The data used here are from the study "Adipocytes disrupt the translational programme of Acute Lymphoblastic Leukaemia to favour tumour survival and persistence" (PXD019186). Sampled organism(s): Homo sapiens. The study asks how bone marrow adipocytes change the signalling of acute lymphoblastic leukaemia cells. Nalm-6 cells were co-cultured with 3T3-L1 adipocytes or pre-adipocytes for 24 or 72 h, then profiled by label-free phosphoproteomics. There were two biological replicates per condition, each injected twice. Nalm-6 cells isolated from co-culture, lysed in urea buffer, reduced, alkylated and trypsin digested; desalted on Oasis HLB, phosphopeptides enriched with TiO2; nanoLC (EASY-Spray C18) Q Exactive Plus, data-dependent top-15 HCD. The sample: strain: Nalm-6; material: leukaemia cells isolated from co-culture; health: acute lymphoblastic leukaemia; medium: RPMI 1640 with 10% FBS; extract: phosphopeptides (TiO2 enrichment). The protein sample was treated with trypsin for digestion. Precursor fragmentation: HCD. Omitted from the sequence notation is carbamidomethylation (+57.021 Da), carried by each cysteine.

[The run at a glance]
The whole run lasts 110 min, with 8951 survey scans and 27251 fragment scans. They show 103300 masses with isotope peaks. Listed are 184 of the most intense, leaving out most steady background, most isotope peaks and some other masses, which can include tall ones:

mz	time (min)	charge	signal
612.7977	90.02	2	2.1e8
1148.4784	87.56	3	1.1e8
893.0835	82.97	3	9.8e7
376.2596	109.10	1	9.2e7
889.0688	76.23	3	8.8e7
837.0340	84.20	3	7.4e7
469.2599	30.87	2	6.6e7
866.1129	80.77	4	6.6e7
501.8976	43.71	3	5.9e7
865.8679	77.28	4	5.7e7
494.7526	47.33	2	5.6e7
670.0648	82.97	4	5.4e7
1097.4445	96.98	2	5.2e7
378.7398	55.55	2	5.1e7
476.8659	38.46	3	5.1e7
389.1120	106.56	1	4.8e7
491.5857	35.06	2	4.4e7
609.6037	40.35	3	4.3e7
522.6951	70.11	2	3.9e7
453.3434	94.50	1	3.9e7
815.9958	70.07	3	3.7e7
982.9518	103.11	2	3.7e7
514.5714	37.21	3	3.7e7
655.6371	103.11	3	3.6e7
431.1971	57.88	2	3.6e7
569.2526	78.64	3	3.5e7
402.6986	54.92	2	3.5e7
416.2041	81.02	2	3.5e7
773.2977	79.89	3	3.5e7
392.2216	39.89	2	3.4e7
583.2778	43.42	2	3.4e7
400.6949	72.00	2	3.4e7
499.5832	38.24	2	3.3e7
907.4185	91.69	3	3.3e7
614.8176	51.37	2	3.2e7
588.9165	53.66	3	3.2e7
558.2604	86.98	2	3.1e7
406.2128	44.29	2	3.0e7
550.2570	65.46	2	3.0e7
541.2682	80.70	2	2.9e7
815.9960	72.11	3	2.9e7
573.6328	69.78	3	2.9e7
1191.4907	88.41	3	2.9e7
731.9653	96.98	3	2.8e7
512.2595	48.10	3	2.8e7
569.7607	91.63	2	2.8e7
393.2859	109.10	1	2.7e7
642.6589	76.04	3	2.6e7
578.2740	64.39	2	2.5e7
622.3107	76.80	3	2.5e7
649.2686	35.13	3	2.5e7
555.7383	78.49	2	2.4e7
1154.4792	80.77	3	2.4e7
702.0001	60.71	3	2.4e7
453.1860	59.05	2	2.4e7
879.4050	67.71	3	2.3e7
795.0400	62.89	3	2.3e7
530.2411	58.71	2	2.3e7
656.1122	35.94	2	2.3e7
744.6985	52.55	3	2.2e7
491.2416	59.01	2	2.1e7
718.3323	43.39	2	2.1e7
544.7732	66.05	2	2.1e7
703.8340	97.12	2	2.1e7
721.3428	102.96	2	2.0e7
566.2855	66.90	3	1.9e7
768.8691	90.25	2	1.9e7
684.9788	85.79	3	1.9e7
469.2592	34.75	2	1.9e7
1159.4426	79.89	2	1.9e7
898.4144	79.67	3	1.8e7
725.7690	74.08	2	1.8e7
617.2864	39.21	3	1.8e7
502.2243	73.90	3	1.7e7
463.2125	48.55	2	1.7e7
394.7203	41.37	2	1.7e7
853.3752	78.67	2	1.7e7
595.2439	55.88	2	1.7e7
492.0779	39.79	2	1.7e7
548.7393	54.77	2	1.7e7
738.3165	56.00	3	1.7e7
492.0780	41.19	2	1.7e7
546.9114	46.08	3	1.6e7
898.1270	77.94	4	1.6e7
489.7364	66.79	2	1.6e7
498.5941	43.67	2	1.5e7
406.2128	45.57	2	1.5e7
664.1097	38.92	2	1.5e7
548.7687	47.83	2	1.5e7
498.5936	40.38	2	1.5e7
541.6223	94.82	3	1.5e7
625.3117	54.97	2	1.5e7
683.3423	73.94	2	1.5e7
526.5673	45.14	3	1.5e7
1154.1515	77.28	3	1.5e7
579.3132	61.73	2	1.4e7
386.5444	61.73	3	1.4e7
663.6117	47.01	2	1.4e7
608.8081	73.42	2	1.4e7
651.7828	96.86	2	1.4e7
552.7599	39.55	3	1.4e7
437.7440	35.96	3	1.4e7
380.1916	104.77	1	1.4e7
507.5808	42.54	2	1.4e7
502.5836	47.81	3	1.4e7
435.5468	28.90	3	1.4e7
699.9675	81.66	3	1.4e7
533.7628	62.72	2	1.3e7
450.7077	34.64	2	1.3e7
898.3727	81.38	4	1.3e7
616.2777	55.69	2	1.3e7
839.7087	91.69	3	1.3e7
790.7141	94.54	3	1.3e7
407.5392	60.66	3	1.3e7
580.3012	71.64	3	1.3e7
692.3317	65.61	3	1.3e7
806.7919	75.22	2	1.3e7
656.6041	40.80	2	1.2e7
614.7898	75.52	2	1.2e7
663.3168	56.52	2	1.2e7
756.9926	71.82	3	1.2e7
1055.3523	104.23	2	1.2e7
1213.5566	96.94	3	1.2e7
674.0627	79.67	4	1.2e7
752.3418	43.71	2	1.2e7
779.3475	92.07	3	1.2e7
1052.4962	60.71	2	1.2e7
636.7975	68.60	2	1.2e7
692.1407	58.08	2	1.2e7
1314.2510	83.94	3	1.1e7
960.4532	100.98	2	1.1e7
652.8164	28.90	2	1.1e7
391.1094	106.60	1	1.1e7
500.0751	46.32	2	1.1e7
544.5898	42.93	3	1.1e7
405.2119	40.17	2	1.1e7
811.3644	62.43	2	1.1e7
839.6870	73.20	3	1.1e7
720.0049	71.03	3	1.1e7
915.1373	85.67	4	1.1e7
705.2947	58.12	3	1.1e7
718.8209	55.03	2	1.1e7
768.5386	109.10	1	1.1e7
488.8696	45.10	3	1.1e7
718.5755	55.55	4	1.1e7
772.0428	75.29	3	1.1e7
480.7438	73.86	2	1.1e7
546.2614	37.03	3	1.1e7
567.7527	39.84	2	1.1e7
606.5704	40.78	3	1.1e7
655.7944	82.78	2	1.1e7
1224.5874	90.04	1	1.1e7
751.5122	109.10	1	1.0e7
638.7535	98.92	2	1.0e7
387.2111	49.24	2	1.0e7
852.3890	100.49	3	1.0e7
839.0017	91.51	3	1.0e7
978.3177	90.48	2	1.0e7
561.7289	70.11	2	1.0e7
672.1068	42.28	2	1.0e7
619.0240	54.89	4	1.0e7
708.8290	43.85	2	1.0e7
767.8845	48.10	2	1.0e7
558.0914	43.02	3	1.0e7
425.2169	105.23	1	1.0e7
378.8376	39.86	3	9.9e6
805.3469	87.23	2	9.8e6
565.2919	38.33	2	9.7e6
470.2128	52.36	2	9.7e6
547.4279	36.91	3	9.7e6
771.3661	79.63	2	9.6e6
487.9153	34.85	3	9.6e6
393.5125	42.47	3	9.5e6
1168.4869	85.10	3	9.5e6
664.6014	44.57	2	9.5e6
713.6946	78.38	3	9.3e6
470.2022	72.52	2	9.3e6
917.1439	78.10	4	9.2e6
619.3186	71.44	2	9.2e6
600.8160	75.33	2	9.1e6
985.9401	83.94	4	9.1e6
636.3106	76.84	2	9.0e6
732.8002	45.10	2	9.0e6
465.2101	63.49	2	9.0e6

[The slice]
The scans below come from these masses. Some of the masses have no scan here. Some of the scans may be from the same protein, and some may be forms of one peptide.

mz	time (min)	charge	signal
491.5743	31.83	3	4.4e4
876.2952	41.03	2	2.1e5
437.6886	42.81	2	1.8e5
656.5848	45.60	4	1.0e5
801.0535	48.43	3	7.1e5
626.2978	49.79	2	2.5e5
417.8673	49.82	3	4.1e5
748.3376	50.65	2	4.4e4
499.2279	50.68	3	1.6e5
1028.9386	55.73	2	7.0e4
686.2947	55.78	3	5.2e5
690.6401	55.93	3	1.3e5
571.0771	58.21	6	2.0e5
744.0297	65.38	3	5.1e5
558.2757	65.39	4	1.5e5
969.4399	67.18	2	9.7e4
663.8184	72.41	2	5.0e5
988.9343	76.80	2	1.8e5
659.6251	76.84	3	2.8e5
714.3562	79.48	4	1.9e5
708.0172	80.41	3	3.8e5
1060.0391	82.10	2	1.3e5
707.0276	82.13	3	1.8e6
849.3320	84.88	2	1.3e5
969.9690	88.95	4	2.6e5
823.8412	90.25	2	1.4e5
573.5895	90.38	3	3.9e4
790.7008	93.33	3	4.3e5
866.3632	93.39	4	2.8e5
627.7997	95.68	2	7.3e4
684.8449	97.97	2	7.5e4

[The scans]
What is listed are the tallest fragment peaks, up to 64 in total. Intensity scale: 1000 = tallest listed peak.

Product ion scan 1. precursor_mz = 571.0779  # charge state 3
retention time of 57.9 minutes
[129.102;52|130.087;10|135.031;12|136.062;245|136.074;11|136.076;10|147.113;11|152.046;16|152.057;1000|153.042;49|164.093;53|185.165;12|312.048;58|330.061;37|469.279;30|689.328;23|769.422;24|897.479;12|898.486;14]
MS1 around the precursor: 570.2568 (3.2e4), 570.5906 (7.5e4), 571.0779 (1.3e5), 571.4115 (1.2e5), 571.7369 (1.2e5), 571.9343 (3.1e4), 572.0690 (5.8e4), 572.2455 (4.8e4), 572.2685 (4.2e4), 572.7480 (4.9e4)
Peak labels: none
Ranked matches: no peptide assigned

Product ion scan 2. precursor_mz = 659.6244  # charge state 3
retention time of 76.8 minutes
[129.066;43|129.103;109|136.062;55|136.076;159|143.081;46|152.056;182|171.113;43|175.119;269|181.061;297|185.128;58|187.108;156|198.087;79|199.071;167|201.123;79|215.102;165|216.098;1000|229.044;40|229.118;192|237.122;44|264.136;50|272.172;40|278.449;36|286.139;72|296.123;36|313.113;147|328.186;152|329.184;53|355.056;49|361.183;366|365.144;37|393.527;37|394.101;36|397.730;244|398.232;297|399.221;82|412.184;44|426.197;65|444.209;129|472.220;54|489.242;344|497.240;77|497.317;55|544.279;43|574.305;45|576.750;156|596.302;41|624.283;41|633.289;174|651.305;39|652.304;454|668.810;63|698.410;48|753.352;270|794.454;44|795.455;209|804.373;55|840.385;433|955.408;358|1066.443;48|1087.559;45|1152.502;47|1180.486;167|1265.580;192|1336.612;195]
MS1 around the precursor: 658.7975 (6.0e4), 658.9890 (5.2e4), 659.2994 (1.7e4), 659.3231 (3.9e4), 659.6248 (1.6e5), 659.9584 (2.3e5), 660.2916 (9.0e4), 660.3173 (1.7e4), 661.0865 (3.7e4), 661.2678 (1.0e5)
Peak labels: 175.12 y1, 361.18 y3, 489.24 y4, 652.30 y5, 753.35 y6, 840.39 y7, 955.41 y8, 216.10 b2, 329.18 b3, 444.21 b4, 472.22 y4-NH3, 412.18 y7-NH3(2+), 1066.44 y9-NH3, 1152.50 y10-H3PO4, 576.75 y10-H3PO4(2+), 1265.58 y11-H3PO4, 633.29 y11-H3PO4(2+), 1336.61 y12-H3PO4, 668.81 y12-H3PO4(2+), 198.09 b2-H2O, 199.07 b2-NH3, 426.20 b4-H2O, 596.30 b6-H2O, 171.11 int. VA, 185.13 int. AL, 187.11 int. DV-CO, 201.12 int. ID-CO, 215.10 int. DV, 229.12 int. ID, 286.14 int. DVA, 328.19 int. IDV, 399.22 int. IDVA, 136.08 imm. Y
Ranked matches:
1) SQIDVALS[Phospho]QDSTYQGER (prob. 0.99)
Protein: Regulator of nonsense transcripts 1 (UPF1, Q92900)

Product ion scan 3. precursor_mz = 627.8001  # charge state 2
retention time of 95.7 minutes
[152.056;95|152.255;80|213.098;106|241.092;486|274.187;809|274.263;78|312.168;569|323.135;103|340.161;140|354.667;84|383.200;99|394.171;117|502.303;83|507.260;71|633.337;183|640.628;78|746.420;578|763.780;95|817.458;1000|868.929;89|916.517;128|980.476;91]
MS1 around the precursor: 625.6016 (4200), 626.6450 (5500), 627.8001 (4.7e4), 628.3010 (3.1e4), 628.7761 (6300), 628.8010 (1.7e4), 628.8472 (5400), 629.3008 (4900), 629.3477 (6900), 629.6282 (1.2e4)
Peak labels: 274.19 y2, 633.34 y5, 746.42 y6, 817.46 y7, 241.09 b3-H3PO4, 340.16 b4-H3PO4
Ranked matches:
1) GS[Phospho]NVALMLDVR (prob. 0.99)
Protein: Tyrosine-protein phosphatase non-receptor type 7 (PTPN7, P35236)

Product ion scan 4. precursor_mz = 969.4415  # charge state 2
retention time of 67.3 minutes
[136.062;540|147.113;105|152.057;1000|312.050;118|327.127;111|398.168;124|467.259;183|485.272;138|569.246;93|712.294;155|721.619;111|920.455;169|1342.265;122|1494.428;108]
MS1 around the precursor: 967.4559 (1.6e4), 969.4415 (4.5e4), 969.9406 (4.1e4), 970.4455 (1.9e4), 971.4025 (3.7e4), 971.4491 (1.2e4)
Peak labels: 147.11 y1, 485.27 y5, 327.13 b3, 398.17 b4, 467.26 y5-H2O, 920.46 prec-H3PO4(2+)
Ranked matches:
1) [Gln->pyro-Glu]-QNTASPGS[Phospho]PVNSHLPGSPK (prob. 0.25)
2) [Gln->pyro-Glu]-QNTAS[Phospho]PGSPVNSHLPGSPK (prob. 0.15)
3) [Gln->pyro-Glu]-QNTASPGSPVNS[Phospho]HLPGSPK (prob. 0.15)
These differ only in where the modification sits.
Protein: PH and SEC7 domain-containing protein 4 (PSD4, Q8NDX1), if the peptide is right

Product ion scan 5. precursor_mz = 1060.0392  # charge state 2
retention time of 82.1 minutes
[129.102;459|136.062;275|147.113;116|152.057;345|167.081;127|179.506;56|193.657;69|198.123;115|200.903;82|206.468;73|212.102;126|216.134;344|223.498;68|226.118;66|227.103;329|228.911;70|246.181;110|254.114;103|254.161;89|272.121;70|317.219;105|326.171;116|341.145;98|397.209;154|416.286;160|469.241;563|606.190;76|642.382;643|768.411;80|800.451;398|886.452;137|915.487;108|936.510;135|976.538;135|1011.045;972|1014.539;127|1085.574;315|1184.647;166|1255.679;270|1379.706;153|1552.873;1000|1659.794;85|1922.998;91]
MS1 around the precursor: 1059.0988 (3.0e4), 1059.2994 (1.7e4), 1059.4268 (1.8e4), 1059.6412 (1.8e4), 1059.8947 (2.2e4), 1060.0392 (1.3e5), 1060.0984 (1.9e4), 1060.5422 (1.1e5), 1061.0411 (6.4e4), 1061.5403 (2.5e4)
Peak labels: 147.11 y1, 246.18 y2, 317.22 y3, 416.29 y4, 642.38 y6, 800.45 y8, 915.49 y9, 1014.54 y10, 1085.57 y11, 1184.65 y12, 1255.68 y13, 1552.87 y16, 976.54 y20(2+), 129.10 y1-H2O, 768.41 y16-NH3(2+), 167.08 b2-H3PO4, 254.11 b3-H3PO4, 341.15 b4-H3PO4, 469.24 b5-H3PO4, 936.51 b10-H3PO4, 1379.71 b15-H3PO4, 1011.05 prec-H3PO4(2+), 198.12 int. SK-H2O, 216.13 int. SK, 227.10 int. PE, 326.17 int. PEV, 397.21 int. APEV
Ranked matches:
1) S[Phospho]PSSKPSLAVAVDSAPEVAVK (prob. 0.98)
Protein: Pre-mRNA-processing factor 17 (CDC40, O60508)

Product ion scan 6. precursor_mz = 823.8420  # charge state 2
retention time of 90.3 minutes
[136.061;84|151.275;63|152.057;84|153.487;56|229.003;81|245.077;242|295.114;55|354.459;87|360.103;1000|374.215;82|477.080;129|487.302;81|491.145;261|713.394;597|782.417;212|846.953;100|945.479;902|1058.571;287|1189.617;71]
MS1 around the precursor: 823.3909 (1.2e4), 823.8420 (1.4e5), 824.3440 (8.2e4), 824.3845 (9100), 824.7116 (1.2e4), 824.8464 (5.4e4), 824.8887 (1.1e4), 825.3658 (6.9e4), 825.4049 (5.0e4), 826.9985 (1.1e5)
Peak labels: 374.22 y3, 487.30 y4, 713.39 y6, 245.08 b2, 360.10 b3, 491.15 b4, 782.42 y7-H3PO4, 945.48 y8-H3PO4, 1058.57 y9-H3PO4
Ranked matches:
1) DEDMLYS[Phospho]PELAQR (prob. 0.99)
Protein: WW domain-binding protein 11 (WBP11, Q9Y2W2)

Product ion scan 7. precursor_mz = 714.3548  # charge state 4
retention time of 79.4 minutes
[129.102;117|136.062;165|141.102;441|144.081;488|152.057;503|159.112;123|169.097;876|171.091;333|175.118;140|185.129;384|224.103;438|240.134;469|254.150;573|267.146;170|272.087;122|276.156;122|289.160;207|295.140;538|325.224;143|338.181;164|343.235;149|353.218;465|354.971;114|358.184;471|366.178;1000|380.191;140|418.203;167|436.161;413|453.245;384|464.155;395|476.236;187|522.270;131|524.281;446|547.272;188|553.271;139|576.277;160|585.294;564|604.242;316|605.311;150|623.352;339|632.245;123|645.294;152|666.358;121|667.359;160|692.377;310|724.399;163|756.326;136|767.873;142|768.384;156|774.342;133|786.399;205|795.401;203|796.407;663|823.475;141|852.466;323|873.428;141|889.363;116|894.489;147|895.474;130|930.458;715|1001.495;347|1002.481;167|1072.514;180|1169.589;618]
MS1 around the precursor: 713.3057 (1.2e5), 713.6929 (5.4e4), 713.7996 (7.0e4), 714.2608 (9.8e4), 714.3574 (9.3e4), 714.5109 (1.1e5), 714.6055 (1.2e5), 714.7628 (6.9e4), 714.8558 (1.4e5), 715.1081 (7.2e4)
Peak labels: 276.16 y2, 476.24 y4, 547.27 y5, 358.18 y7(2+), 786.40 y8, 873.43 y9, 930.46 y10, 1001.50 y11, 1072.51 y12, 1169.59 y13, 585.29 y13(2+), 185.13 b2, 724.40 b9, 823.48 b10, 894.49 b11, 129.10 y1-H2O, 768.38 y8-H2O, 576.28 y13-H2O(2+), 767.87 y18-H3PO4(2+), 254.15 b3-H2O, 353.22 b4-H2O, 240.13 int. AAP, 453.25 int. PAGGAV, 464.16 int. PGS[Phospho]AA
Ranked matches:
1) LASVPAGGAVAVSAAPGS[Phospho]AAPAAGSAPAAAEEK (prob. 0.45)
2) LASVPAGGAVAVS[Phospho]AAPGSAAPAAGSAPAAAEEK (prob. 0.40)
These differ only in where the modification sits.
Protein: Large ribosomal subunit protein P2 (RPLP2, P05387)

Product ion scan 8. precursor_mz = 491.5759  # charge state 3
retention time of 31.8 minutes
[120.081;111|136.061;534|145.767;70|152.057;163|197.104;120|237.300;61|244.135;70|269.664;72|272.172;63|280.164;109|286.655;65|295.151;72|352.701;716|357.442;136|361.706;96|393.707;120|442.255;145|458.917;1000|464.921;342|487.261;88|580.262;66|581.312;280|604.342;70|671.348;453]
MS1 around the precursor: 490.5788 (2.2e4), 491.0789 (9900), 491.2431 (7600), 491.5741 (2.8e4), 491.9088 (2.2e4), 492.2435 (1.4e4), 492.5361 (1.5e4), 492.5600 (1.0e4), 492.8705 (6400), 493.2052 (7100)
Peak labels: 487.26 y5, 244.14 y5(2+), 671.35 y7, 269.66 b5(2+), 581.31 y12-H3PO4(2+), 197.10 b2-NH3, 352.70 b7-H3PO4(2+), 458.92 prec-H3PO4(3+)
Ranked matches:
1) GRPARPS[Phospho]PSPTGGR (prob. 0.90)
Protein: Centrosomal protein CCDC61 (CCDC61, Q9Y6R9)

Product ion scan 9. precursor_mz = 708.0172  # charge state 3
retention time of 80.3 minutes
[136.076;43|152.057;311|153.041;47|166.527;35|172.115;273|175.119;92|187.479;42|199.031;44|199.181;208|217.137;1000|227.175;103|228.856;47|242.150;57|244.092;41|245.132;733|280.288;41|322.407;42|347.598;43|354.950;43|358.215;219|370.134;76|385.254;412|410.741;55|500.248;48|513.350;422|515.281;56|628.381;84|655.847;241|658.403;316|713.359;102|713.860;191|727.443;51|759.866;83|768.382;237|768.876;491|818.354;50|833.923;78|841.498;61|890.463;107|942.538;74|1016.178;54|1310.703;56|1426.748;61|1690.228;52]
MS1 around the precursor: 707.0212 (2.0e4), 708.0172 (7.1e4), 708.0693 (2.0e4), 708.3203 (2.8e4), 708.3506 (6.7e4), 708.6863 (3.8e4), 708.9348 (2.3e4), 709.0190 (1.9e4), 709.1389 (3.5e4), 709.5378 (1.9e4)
Peak labels: 175.12 y1, 385.25 y3, 513.35 y4, 628.38 y5, 727.44 y6, 841.50 y7, 942.54 y8, 245.13 b2, 358.22 b3, 655.85 y12-H3PO4(2+), 713.36 y13-H3PO4(2+), 833.92 y15-H3PO4(2+), 890.46 y16-H3PO4(2+), 217.14 a2, 199.18 int. IL-CO, 227.18 int. IL, 242.15 int. IQ, 244.09 int. QD
Ranked matches:
1) MILIQDGS[Phospho]QNTNVDKPLR (prob. 0.95)
Protein: Far upstream element-binding protein 2 (KHSRP, Q92945)

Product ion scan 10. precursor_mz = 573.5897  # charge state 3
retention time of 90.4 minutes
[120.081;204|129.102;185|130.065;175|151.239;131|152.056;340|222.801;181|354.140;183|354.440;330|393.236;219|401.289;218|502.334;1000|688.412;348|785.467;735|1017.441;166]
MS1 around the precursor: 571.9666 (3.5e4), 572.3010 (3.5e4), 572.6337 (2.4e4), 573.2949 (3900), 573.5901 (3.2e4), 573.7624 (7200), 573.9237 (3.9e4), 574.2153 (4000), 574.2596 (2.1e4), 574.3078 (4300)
Peak labels: 401.29 y3, 502.33 y4, 688.41 y5, 785.47 y6, 393.24 y6(2+), 354.14 b7-H3PO4(2+)
Ranked matches:
1) S[Phospho]PNSHDSEPWTLLR (prob. 0.65)
2) SPNS[Phospho]HDSEPWTLLR (prob. 0.15)
3) SPNSHDS[Phospho]EPWTLLR (prob. 0.10)
These differ only in where the modification sits.
Protein: Calmodulin-regulated spectrin-associated protein 1 (CAMSAP1, Q5T5Y3)

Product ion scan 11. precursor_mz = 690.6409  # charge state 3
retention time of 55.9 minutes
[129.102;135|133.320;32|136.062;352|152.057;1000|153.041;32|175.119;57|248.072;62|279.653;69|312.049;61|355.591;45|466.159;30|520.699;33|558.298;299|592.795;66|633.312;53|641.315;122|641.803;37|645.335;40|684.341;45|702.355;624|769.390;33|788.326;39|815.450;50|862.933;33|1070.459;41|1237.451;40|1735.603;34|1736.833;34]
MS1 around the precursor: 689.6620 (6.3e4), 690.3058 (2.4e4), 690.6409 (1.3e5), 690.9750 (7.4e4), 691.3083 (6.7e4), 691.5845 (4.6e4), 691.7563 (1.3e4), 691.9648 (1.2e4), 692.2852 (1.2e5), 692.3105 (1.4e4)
Peak labels: 175.12 y1, 558.30 y5, 279.65 y5(2+), 645.34 y6, 702.36 y7, 815.45 y8, 592.80 y13(2+), 248.07 b2, 520.70 b9(2+), 684.34 y7-H2O, 862.93 y18-H3PO4(2+), 788.33 b7-H3PO4, 1070.46 b11-H3PO4, 1237.45 b12-H2O
Ranked matches:
1) SCSIDRS[Phospho]PGAGSLGSPASQR (prob. 0.55)
2) SCS[Phospho]IDRSPGAGSLGSPASQR (prob. 0.30)
These differ only in where the modification sits.
Protein: LIM domain kinase 1 (LIMK1, P53667)

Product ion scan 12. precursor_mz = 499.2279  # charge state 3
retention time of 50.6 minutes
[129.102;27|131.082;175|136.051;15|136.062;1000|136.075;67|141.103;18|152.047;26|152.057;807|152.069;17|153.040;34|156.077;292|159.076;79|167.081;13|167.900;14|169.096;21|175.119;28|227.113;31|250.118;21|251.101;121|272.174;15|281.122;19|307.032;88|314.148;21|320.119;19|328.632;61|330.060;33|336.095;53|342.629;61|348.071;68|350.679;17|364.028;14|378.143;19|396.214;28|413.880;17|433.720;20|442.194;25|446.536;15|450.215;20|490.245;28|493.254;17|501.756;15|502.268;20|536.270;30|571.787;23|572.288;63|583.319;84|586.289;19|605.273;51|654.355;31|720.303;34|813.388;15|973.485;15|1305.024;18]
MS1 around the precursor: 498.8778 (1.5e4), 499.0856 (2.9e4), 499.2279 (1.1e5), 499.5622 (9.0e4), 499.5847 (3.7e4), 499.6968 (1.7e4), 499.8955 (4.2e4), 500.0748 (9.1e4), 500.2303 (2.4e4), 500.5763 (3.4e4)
Peak labels: 156.08 y1, 227.11 y2, 314.15 y3, 583.32 y6, 654.36 y7, 396.21 y8(2+), 501.76 y10(2+), 446.54 y13(3+), 159.08 b2, 536.27 y11-H3PO4(2+), 571.79 y12-H3PO4(2+), 586.29 b13-H3PO4(2+), 131.08 a2, 336.10 int. PAS[Phospho]
Ranked matches:
1) SAPAS[Phospho]PNHAGVLSAH (prob. 0.99)
Protein: Forkhead box protein K2 (FOXK2, Q01167)

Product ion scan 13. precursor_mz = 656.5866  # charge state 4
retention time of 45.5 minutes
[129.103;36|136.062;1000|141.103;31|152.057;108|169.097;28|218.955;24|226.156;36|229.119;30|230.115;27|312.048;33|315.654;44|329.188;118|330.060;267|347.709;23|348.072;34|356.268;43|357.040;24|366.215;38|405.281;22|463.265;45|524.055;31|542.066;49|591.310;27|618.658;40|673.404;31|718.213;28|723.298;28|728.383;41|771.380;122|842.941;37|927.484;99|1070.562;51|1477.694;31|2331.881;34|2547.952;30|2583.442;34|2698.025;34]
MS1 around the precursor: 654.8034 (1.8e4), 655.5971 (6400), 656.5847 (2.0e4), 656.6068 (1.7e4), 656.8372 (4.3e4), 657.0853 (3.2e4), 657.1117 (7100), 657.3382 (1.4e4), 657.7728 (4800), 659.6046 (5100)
Peak labels: 329.19 y6(2+), 1070.56 y10, 728.38 y13(2+), 842.94 y15(2+), 226.16 b2, 771.38 b7, 129.10 y1-H2O, 591.31 y11-NH3(2+), 366.22 b4-H3PO4, 463.27 b5-H3PO4, 673.40 b7-H3PO4
Ranked matches:
1) KPAS[Phospho]PPLPATQQEKPSQTPEAGRK (prob. 0.90)
Protein: Capping protein-inhibiting regulator of actin dynamics (CRACD, Q6ZU35)

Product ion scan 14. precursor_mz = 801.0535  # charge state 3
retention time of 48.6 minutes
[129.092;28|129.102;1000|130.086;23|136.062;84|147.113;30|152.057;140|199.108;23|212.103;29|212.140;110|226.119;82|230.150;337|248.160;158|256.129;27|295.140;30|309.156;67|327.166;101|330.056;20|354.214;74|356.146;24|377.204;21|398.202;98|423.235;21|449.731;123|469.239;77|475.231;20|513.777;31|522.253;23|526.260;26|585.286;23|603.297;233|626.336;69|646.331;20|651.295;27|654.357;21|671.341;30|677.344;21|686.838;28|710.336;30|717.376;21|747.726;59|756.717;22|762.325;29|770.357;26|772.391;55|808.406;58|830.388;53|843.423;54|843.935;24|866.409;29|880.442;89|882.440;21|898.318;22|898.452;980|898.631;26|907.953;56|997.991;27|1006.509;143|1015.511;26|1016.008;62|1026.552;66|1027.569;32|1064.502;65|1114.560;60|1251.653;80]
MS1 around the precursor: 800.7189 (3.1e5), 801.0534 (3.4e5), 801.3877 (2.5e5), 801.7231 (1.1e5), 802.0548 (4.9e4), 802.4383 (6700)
Peak labels: none
Ranked matches: not identified

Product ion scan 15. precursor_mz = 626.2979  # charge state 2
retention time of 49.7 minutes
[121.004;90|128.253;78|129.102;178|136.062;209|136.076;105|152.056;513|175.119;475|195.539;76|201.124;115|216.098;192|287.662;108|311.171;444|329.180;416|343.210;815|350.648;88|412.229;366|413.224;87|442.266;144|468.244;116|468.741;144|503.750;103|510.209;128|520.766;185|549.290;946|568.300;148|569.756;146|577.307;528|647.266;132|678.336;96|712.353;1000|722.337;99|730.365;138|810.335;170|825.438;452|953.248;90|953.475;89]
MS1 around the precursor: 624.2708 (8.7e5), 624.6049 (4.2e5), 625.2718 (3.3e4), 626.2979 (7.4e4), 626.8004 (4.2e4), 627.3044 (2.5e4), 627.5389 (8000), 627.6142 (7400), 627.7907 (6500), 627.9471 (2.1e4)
Peak labels: 175.12 y1, 343.21 y3, 510.21 y4, 647.27 y5, 810.34 y6, 569.76 y9(2+), 201.12 b2, 329.18 b3, 442.27 b4, 412.23 y4-H3PO4, 549.29 y5-H3PO4, 712.35 y6-H3PO4, 825.44 y7-H3PO4, 413.22 y7-H3PO4(2+), 520.77 y9-H3PO4(2+), 311.17 b3-H2O, 577.31 prec-H3PO4(2+), 216.10 int. SQ, 136.08 imm. Y
Ranked matches:
1) LSQLYHS[Phospho]PAR (prob. 0.99)
Protein: ELAV-like protein 1 (ELAVL1, Q15717)

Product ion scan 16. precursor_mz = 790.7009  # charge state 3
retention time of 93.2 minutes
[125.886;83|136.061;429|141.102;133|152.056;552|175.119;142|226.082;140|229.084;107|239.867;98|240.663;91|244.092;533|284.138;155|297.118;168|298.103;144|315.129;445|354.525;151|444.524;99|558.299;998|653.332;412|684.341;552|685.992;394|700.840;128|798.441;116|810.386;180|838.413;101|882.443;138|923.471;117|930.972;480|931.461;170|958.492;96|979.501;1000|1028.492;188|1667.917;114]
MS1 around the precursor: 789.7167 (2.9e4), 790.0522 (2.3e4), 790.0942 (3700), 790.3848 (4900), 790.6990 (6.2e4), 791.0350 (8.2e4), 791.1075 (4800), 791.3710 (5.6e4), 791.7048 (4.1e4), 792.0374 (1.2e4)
Peak labels: 175.12 y1, 558.30 y5, 1028.49 y19(2+), 685.99 y19(3+), 244.09 b2, 315.13 b3, 684.34 y7-H3PO4, 882.44 y17-H3PO4(2+), 930.97 y18-H3PO4(2+), 979.50 y19-H3PO4(2+), 226.08 b2-H2O, 297.12 b3-H2O, 298.10 b3-NH3, 284.14 int. PW
Ranked matches:
1) QDAPPWGSGVELTHLGS[Phospho]PSAQR (prob. 0.90)
Protein: PH and SEC7 domain-containing protein 4 (PSD4, Q8NDX1)

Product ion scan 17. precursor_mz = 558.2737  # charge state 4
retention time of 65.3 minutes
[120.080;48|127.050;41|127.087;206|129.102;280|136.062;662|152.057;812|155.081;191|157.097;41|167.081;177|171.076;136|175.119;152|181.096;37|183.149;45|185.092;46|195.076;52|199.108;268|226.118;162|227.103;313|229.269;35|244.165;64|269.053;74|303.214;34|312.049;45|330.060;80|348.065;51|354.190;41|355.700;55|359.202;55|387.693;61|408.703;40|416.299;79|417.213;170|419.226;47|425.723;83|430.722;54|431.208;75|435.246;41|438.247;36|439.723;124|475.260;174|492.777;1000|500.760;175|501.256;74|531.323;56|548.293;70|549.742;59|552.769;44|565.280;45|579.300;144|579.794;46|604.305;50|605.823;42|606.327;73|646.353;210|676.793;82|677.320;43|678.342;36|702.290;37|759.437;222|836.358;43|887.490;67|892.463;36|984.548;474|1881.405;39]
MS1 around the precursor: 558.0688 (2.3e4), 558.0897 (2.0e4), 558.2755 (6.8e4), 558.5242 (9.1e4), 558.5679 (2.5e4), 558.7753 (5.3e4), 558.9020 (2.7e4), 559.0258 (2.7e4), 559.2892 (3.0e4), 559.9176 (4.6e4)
Peak labels: 175.12 y1, 303.21 y2, 416.30 y3, 531.32 y4, 646.35 y5, 759.44 y6, 887.49 y7, 984.55 y8, 492.78 y8(2+), 605.82 y10(2+), 269.05 b2, 836.36 b7, 435.25 y7-H2O(2+), 548.29 y9-H2O(2+), 171.08 b2-H3PO4
Ranked matches:
1) TS[Phospho]PLKDNPSPEPQLDDIKR (prob. 0.85)
2) T[Phospho]SPLKDNPSPEPQLDDIKR (prob. 0.10)
These differ only in where the modification sits.
Protein: ELL-associated factor 1 (EAF1, Q96JC9)

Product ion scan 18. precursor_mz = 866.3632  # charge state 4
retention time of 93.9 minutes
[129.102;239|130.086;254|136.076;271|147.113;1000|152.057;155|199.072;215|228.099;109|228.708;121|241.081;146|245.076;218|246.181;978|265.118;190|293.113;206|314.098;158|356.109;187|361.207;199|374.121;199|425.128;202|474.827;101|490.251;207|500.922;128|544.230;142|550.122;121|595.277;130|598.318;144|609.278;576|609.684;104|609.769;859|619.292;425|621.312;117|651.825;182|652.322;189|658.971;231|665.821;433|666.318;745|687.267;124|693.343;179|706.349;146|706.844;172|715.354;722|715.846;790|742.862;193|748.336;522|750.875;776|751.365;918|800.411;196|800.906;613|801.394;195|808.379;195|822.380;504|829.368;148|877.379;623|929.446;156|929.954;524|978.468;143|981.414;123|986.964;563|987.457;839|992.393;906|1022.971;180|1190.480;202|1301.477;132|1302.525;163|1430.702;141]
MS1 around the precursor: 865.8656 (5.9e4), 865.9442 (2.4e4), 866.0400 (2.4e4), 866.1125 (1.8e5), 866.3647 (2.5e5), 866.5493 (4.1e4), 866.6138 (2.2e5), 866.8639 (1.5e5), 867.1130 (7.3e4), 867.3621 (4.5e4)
Peak labels: none
Ranked matches: unknown

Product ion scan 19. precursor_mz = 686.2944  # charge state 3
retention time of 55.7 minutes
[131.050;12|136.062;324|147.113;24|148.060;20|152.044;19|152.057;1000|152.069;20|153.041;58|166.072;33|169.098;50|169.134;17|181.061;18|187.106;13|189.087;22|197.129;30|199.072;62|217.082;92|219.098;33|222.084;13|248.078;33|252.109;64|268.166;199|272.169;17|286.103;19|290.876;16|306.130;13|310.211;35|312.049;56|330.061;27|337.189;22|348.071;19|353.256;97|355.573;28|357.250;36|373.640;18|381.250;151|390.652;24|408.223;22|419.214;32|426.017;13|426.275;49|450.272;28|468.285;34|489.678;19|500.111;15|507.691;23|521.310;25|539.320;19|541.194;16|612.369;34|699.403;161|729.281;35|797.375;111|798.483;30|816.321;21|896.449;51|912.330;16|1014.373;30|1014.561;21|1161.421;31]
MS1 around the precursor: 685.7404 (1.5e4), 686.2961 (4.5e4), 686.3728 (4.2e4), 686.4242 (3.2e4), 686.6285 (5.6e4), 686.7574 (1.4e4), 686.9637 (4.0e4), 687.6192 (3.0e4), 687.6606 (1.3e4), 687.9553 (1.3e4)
Peak labels: 147.11 y1, 357.25 y3, 797.38 y7, 896.45 y8, 252.11 b2, 541.19 b5, 729.28 b7, 816.32 b8, 1161.42 b11, 426.28 y4-H3PO4, 612.37 y6-H3PO4, 699.40 y7-H3PO4, 1014.37 b10-H2O, 507.69 b10-H2O(2+)
Ranked matches:
1) NHSDSSTSESEVSSVS[Phospho]PLK (prob. 0.95)
Protein: Serine/threonine-protein phosphatase 4 regulatory subunit 2 (PPP4R2, Q9NY27)

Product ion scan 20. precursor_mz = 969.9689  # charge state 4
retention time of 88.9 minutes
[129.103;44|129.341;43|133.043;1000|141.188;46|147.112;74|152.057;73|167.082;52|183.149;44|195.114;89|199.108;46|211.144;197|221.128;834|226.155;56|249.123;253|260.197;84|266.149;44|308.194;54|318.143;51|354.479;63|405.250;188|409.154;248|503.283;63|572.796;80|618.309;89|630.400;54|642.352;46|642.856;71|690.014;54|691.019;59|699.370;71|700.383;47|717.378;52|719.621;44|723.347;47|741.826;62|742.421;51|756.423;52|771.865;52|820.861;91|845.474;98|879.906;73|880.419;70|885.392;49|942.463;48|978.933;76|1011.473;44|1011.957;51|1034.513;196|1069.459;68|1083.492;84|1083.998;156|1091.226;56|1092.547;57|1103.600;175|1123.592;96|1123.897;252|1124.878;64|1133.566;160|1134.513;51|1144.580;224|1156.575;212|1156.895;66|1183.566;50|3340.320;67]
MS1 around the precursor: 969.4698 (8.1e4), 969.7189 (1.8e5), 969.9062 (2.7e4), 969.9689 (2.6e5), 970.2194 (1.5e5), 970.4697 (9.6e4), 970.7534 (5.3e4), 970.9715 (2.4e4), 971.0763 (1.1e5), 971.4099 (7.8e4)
Peak labels: none
Ranked matches: unidentified

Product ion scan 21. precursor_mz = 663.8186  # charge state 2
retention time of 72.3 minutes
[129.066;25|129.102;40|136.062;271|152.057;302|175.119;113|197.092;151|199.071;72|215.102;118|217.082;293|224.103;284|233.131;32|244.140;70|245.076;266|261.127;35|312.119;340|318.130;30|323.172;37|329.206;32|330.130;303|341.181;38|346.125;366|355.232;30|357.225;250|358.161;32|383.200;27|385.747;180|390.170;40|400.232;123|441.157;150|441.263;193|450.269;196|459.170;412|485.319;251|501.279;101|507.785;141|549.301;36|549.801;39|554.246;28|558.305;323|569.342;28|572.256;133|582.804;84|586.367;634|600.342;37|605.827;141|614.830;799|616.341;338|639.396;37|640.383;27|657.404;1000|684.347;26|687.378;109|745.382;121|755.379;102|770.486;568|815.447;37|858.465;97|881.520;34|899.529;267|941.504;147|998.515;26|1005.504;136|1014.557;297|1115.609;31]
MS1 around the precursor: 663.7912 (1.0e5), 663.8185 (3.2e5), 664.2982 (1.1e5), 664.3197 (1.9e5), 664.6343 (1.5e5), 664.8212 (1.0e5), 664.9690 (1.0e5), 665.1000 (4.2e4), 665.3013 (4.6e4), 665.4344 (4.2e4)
Peak labels: 175.12 y1, 684.35 y5, 755.38 y6, 215.10 b2, 330.13 b3, 459.17 b4, 572.26 b5, 244.14 y2-H3PO4, 357.23 y3-H3PO4, 485.32 y4-H3PO4, 586.37 y5-H3PO4, 657.40 y6-H3PO4, 329.21 y6-H3PO4(2+), 770.49 y7-H3PO4, 385.75 y7-H3PO4(2+), 899.53 y8-H3PO4, 450.27 y8-H3PO4(2+), 1014.56 y9-H3PO4, 507.79 y9-H3PO4(2+), 1115.61 y10-H3PO4, 558.31 y10-H3PO4(2+), 197.09 b2-H2O, 312.12 b3-H2O, 441.16 b4-H2O, 554.25 b5-H2O, 614.83 prec-H3PO4(2+), 199.07 int. TD-H2O, 217.08 int. TD, 245.08 int. DE, 346.13 int. TDE, 358.16 int. DEL
Ranked matches:
1) [Acetyl]-ATDELATKLS[Phospho]R (prob. 0.99)
Protein: EF-hand domain-containing protein D2 (EFHD2, Q96C19)

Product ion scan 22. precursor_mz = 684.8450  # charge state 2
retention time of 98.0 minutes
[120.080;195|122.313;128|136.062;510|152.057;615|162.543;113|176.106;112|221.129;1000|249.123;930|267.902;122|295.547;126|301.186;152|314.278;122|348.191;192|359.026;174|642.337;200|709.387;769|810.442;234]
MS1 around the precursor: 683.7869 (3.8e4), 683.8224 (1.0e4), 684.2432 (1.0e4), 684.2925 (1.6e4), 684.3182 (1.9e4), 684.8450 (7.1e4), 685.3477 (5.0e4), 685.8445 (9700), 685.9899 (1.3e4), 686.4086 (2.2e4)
Peak labels: 301.19 y3, 249.12 b2, 348.19 b3, 709.39 y7-H3PO4, 810.44 y8-H3PO4, 221.13 a2, 120.08 imm. F
Ranked matches:
1) TFVLTPELS[Phospho]PGK (prob. 0.85)
Protein: Mdm2-binding protein (MTBP, Q96DY7)

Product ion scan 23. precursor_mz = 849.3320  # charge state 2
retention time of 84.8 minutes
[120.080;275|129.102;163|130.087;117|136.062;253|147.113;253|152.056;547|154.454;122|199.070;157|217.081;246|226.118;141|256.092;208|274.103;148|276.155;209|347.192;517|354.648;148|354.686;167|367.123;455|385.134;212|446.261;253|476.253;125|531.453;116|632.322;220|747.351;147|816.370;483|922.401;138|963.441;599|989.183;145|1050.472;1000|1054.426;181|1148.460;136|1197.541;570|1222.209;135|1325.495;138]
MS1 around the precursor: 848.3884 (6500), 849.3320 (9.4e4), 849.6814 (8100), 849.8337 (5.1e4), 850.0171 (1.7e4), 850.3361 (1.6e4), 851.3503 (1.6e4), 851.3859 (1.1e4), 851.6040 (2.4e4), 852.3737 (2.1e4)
Peak labels: 147.11 y1, 276.16 y2, 347.19 y3, 446.26 y4, 632.32 y6, 747.35 y7, 274.10 b3, 129.10 y1-H2O, 130.09 y1-NH3, 816.37 y8-H3PO4, 963.44 y9-H3PO4, 1050.47 y10-H3PO4, 1197.54 y11-H3PO4, 256.09 b3-H2O, 385.13 b4-H2O, 199.07 int. SE-H2O, 217.08 int. SE, 120.08 imm. F
Ranked matches:
1) EGSEFSFS[Phospho]DGEVAEK (prob. 0.99)
Protein: Serine/threonine-protein kinase RIO2 (RIOK2, Q9BVS4)

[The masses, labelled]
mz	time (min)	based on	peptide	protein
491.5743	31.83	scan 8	GRPARPS[Phospho]PSPTGGR	CCDC61
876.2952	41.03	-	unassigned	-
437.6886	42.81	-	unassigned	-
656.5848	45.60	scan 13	KPAS[Phospho]PPLPATQQEKPSQTPEAGRK	CRACD
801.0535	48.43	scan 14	unassigned	-
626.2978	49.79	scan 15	LSQLYHS[Phospho]PAR	ELAVL1
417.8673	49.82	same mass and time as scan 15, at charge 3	LSQLYHS[Phospho]PAR	ELAVL1
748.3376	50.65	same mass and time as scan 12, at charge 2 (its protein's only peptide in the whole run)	SAPAS[Phospho]PNHAGVLSAH	FOXK2 (rests on one peptide)
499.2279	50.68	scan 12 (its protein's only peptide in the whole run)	SAPAS[Phospho]PNHAGVLSAH	FOXK2 (rests on one peptide)
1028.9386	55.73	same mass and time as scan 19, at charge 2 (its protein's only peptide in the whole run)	NHSDSSTSESEVSSVS[Phospho]PLK	PPP4R2 (rests on one peptide)
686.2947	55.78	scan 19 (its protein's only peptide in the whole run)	NHSDSSTSESEVSSVS[Phospho]PLK	PPP4R2 (rests on one peptide)
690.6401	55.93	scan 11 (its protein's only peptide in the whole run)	SCSIDRS[Phospho]PGAGSLGSPASQR (site uncertain)	LIMK1 (rests on one peptide)
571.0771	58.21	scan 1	unassigned	-
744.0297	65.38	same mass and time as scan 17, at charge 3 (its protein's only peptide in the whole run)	TS[Phospho]PLKDNPSPEPQLDDIKR (site uncertain)	EAF1 (rests on one peptide)
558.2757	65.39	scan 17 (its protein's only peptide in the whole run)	TS[Phospho]PLKDNPSPEPQLDDIKR (site uncertain)	EAF1 (rests on one peptide)
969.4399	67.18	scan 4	[Gln->pyro-Glu]-QNTASPGS[Phospho]PVNSHLPGSPK (only a guess)	PSD4, if the peptide is right
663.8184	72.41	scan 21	[Acetyl]-ATDELATKLS[Phospho]R	EFHD2
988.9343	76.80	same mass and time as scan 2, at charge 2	SQIDVALS[Phospho]QDSTYQGER	UPF1
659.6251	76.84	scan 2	SQIDVALS[Phospho]QDSTYQGER	UPF1
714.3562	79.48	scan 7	LASVPAGGAVAVSAAPGS[Phospho]AAPAAGSAPAAAEEK (site uncertain)	RPLP2
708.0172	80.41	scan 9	MILIQDGS[Phospho]QNTNVDKPLR	KHSRP
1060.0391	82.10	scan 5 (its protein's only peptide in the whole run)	S[Phospho]PSSKPSLAVAVDSAPEVAVK	CDC40 (rests on one peptide)
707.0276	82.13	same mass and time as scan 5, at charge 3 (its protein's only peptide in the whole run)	S[Phospho]PSSKPSLAVAVDSAPEVAVK	CDC40 (rests on one peptide)
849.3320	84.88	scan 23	EGSEFSFS[Phospho]DGEVAEK	RIOK2
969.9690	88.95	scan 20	unassigned	-
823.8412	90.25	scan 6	DEDMLYS[Phospho]PELAQR	WBP11
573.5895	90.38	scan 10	S[Phospho]PNSHDSEPWTLLR (site uncertain)	CAMSAP1
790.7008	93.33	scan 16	QDAPPWGSGVELTHLGS[Phospho]PSAQR	PSD4
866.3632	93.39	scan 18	unassigned	-
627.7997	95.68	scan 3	GS[Phospho]NVALMLDVR	PTPN7
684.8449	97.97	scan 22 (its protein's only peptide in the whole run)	TFVLTPELS[Phospho]PGK	MTBP (rests on one peptide)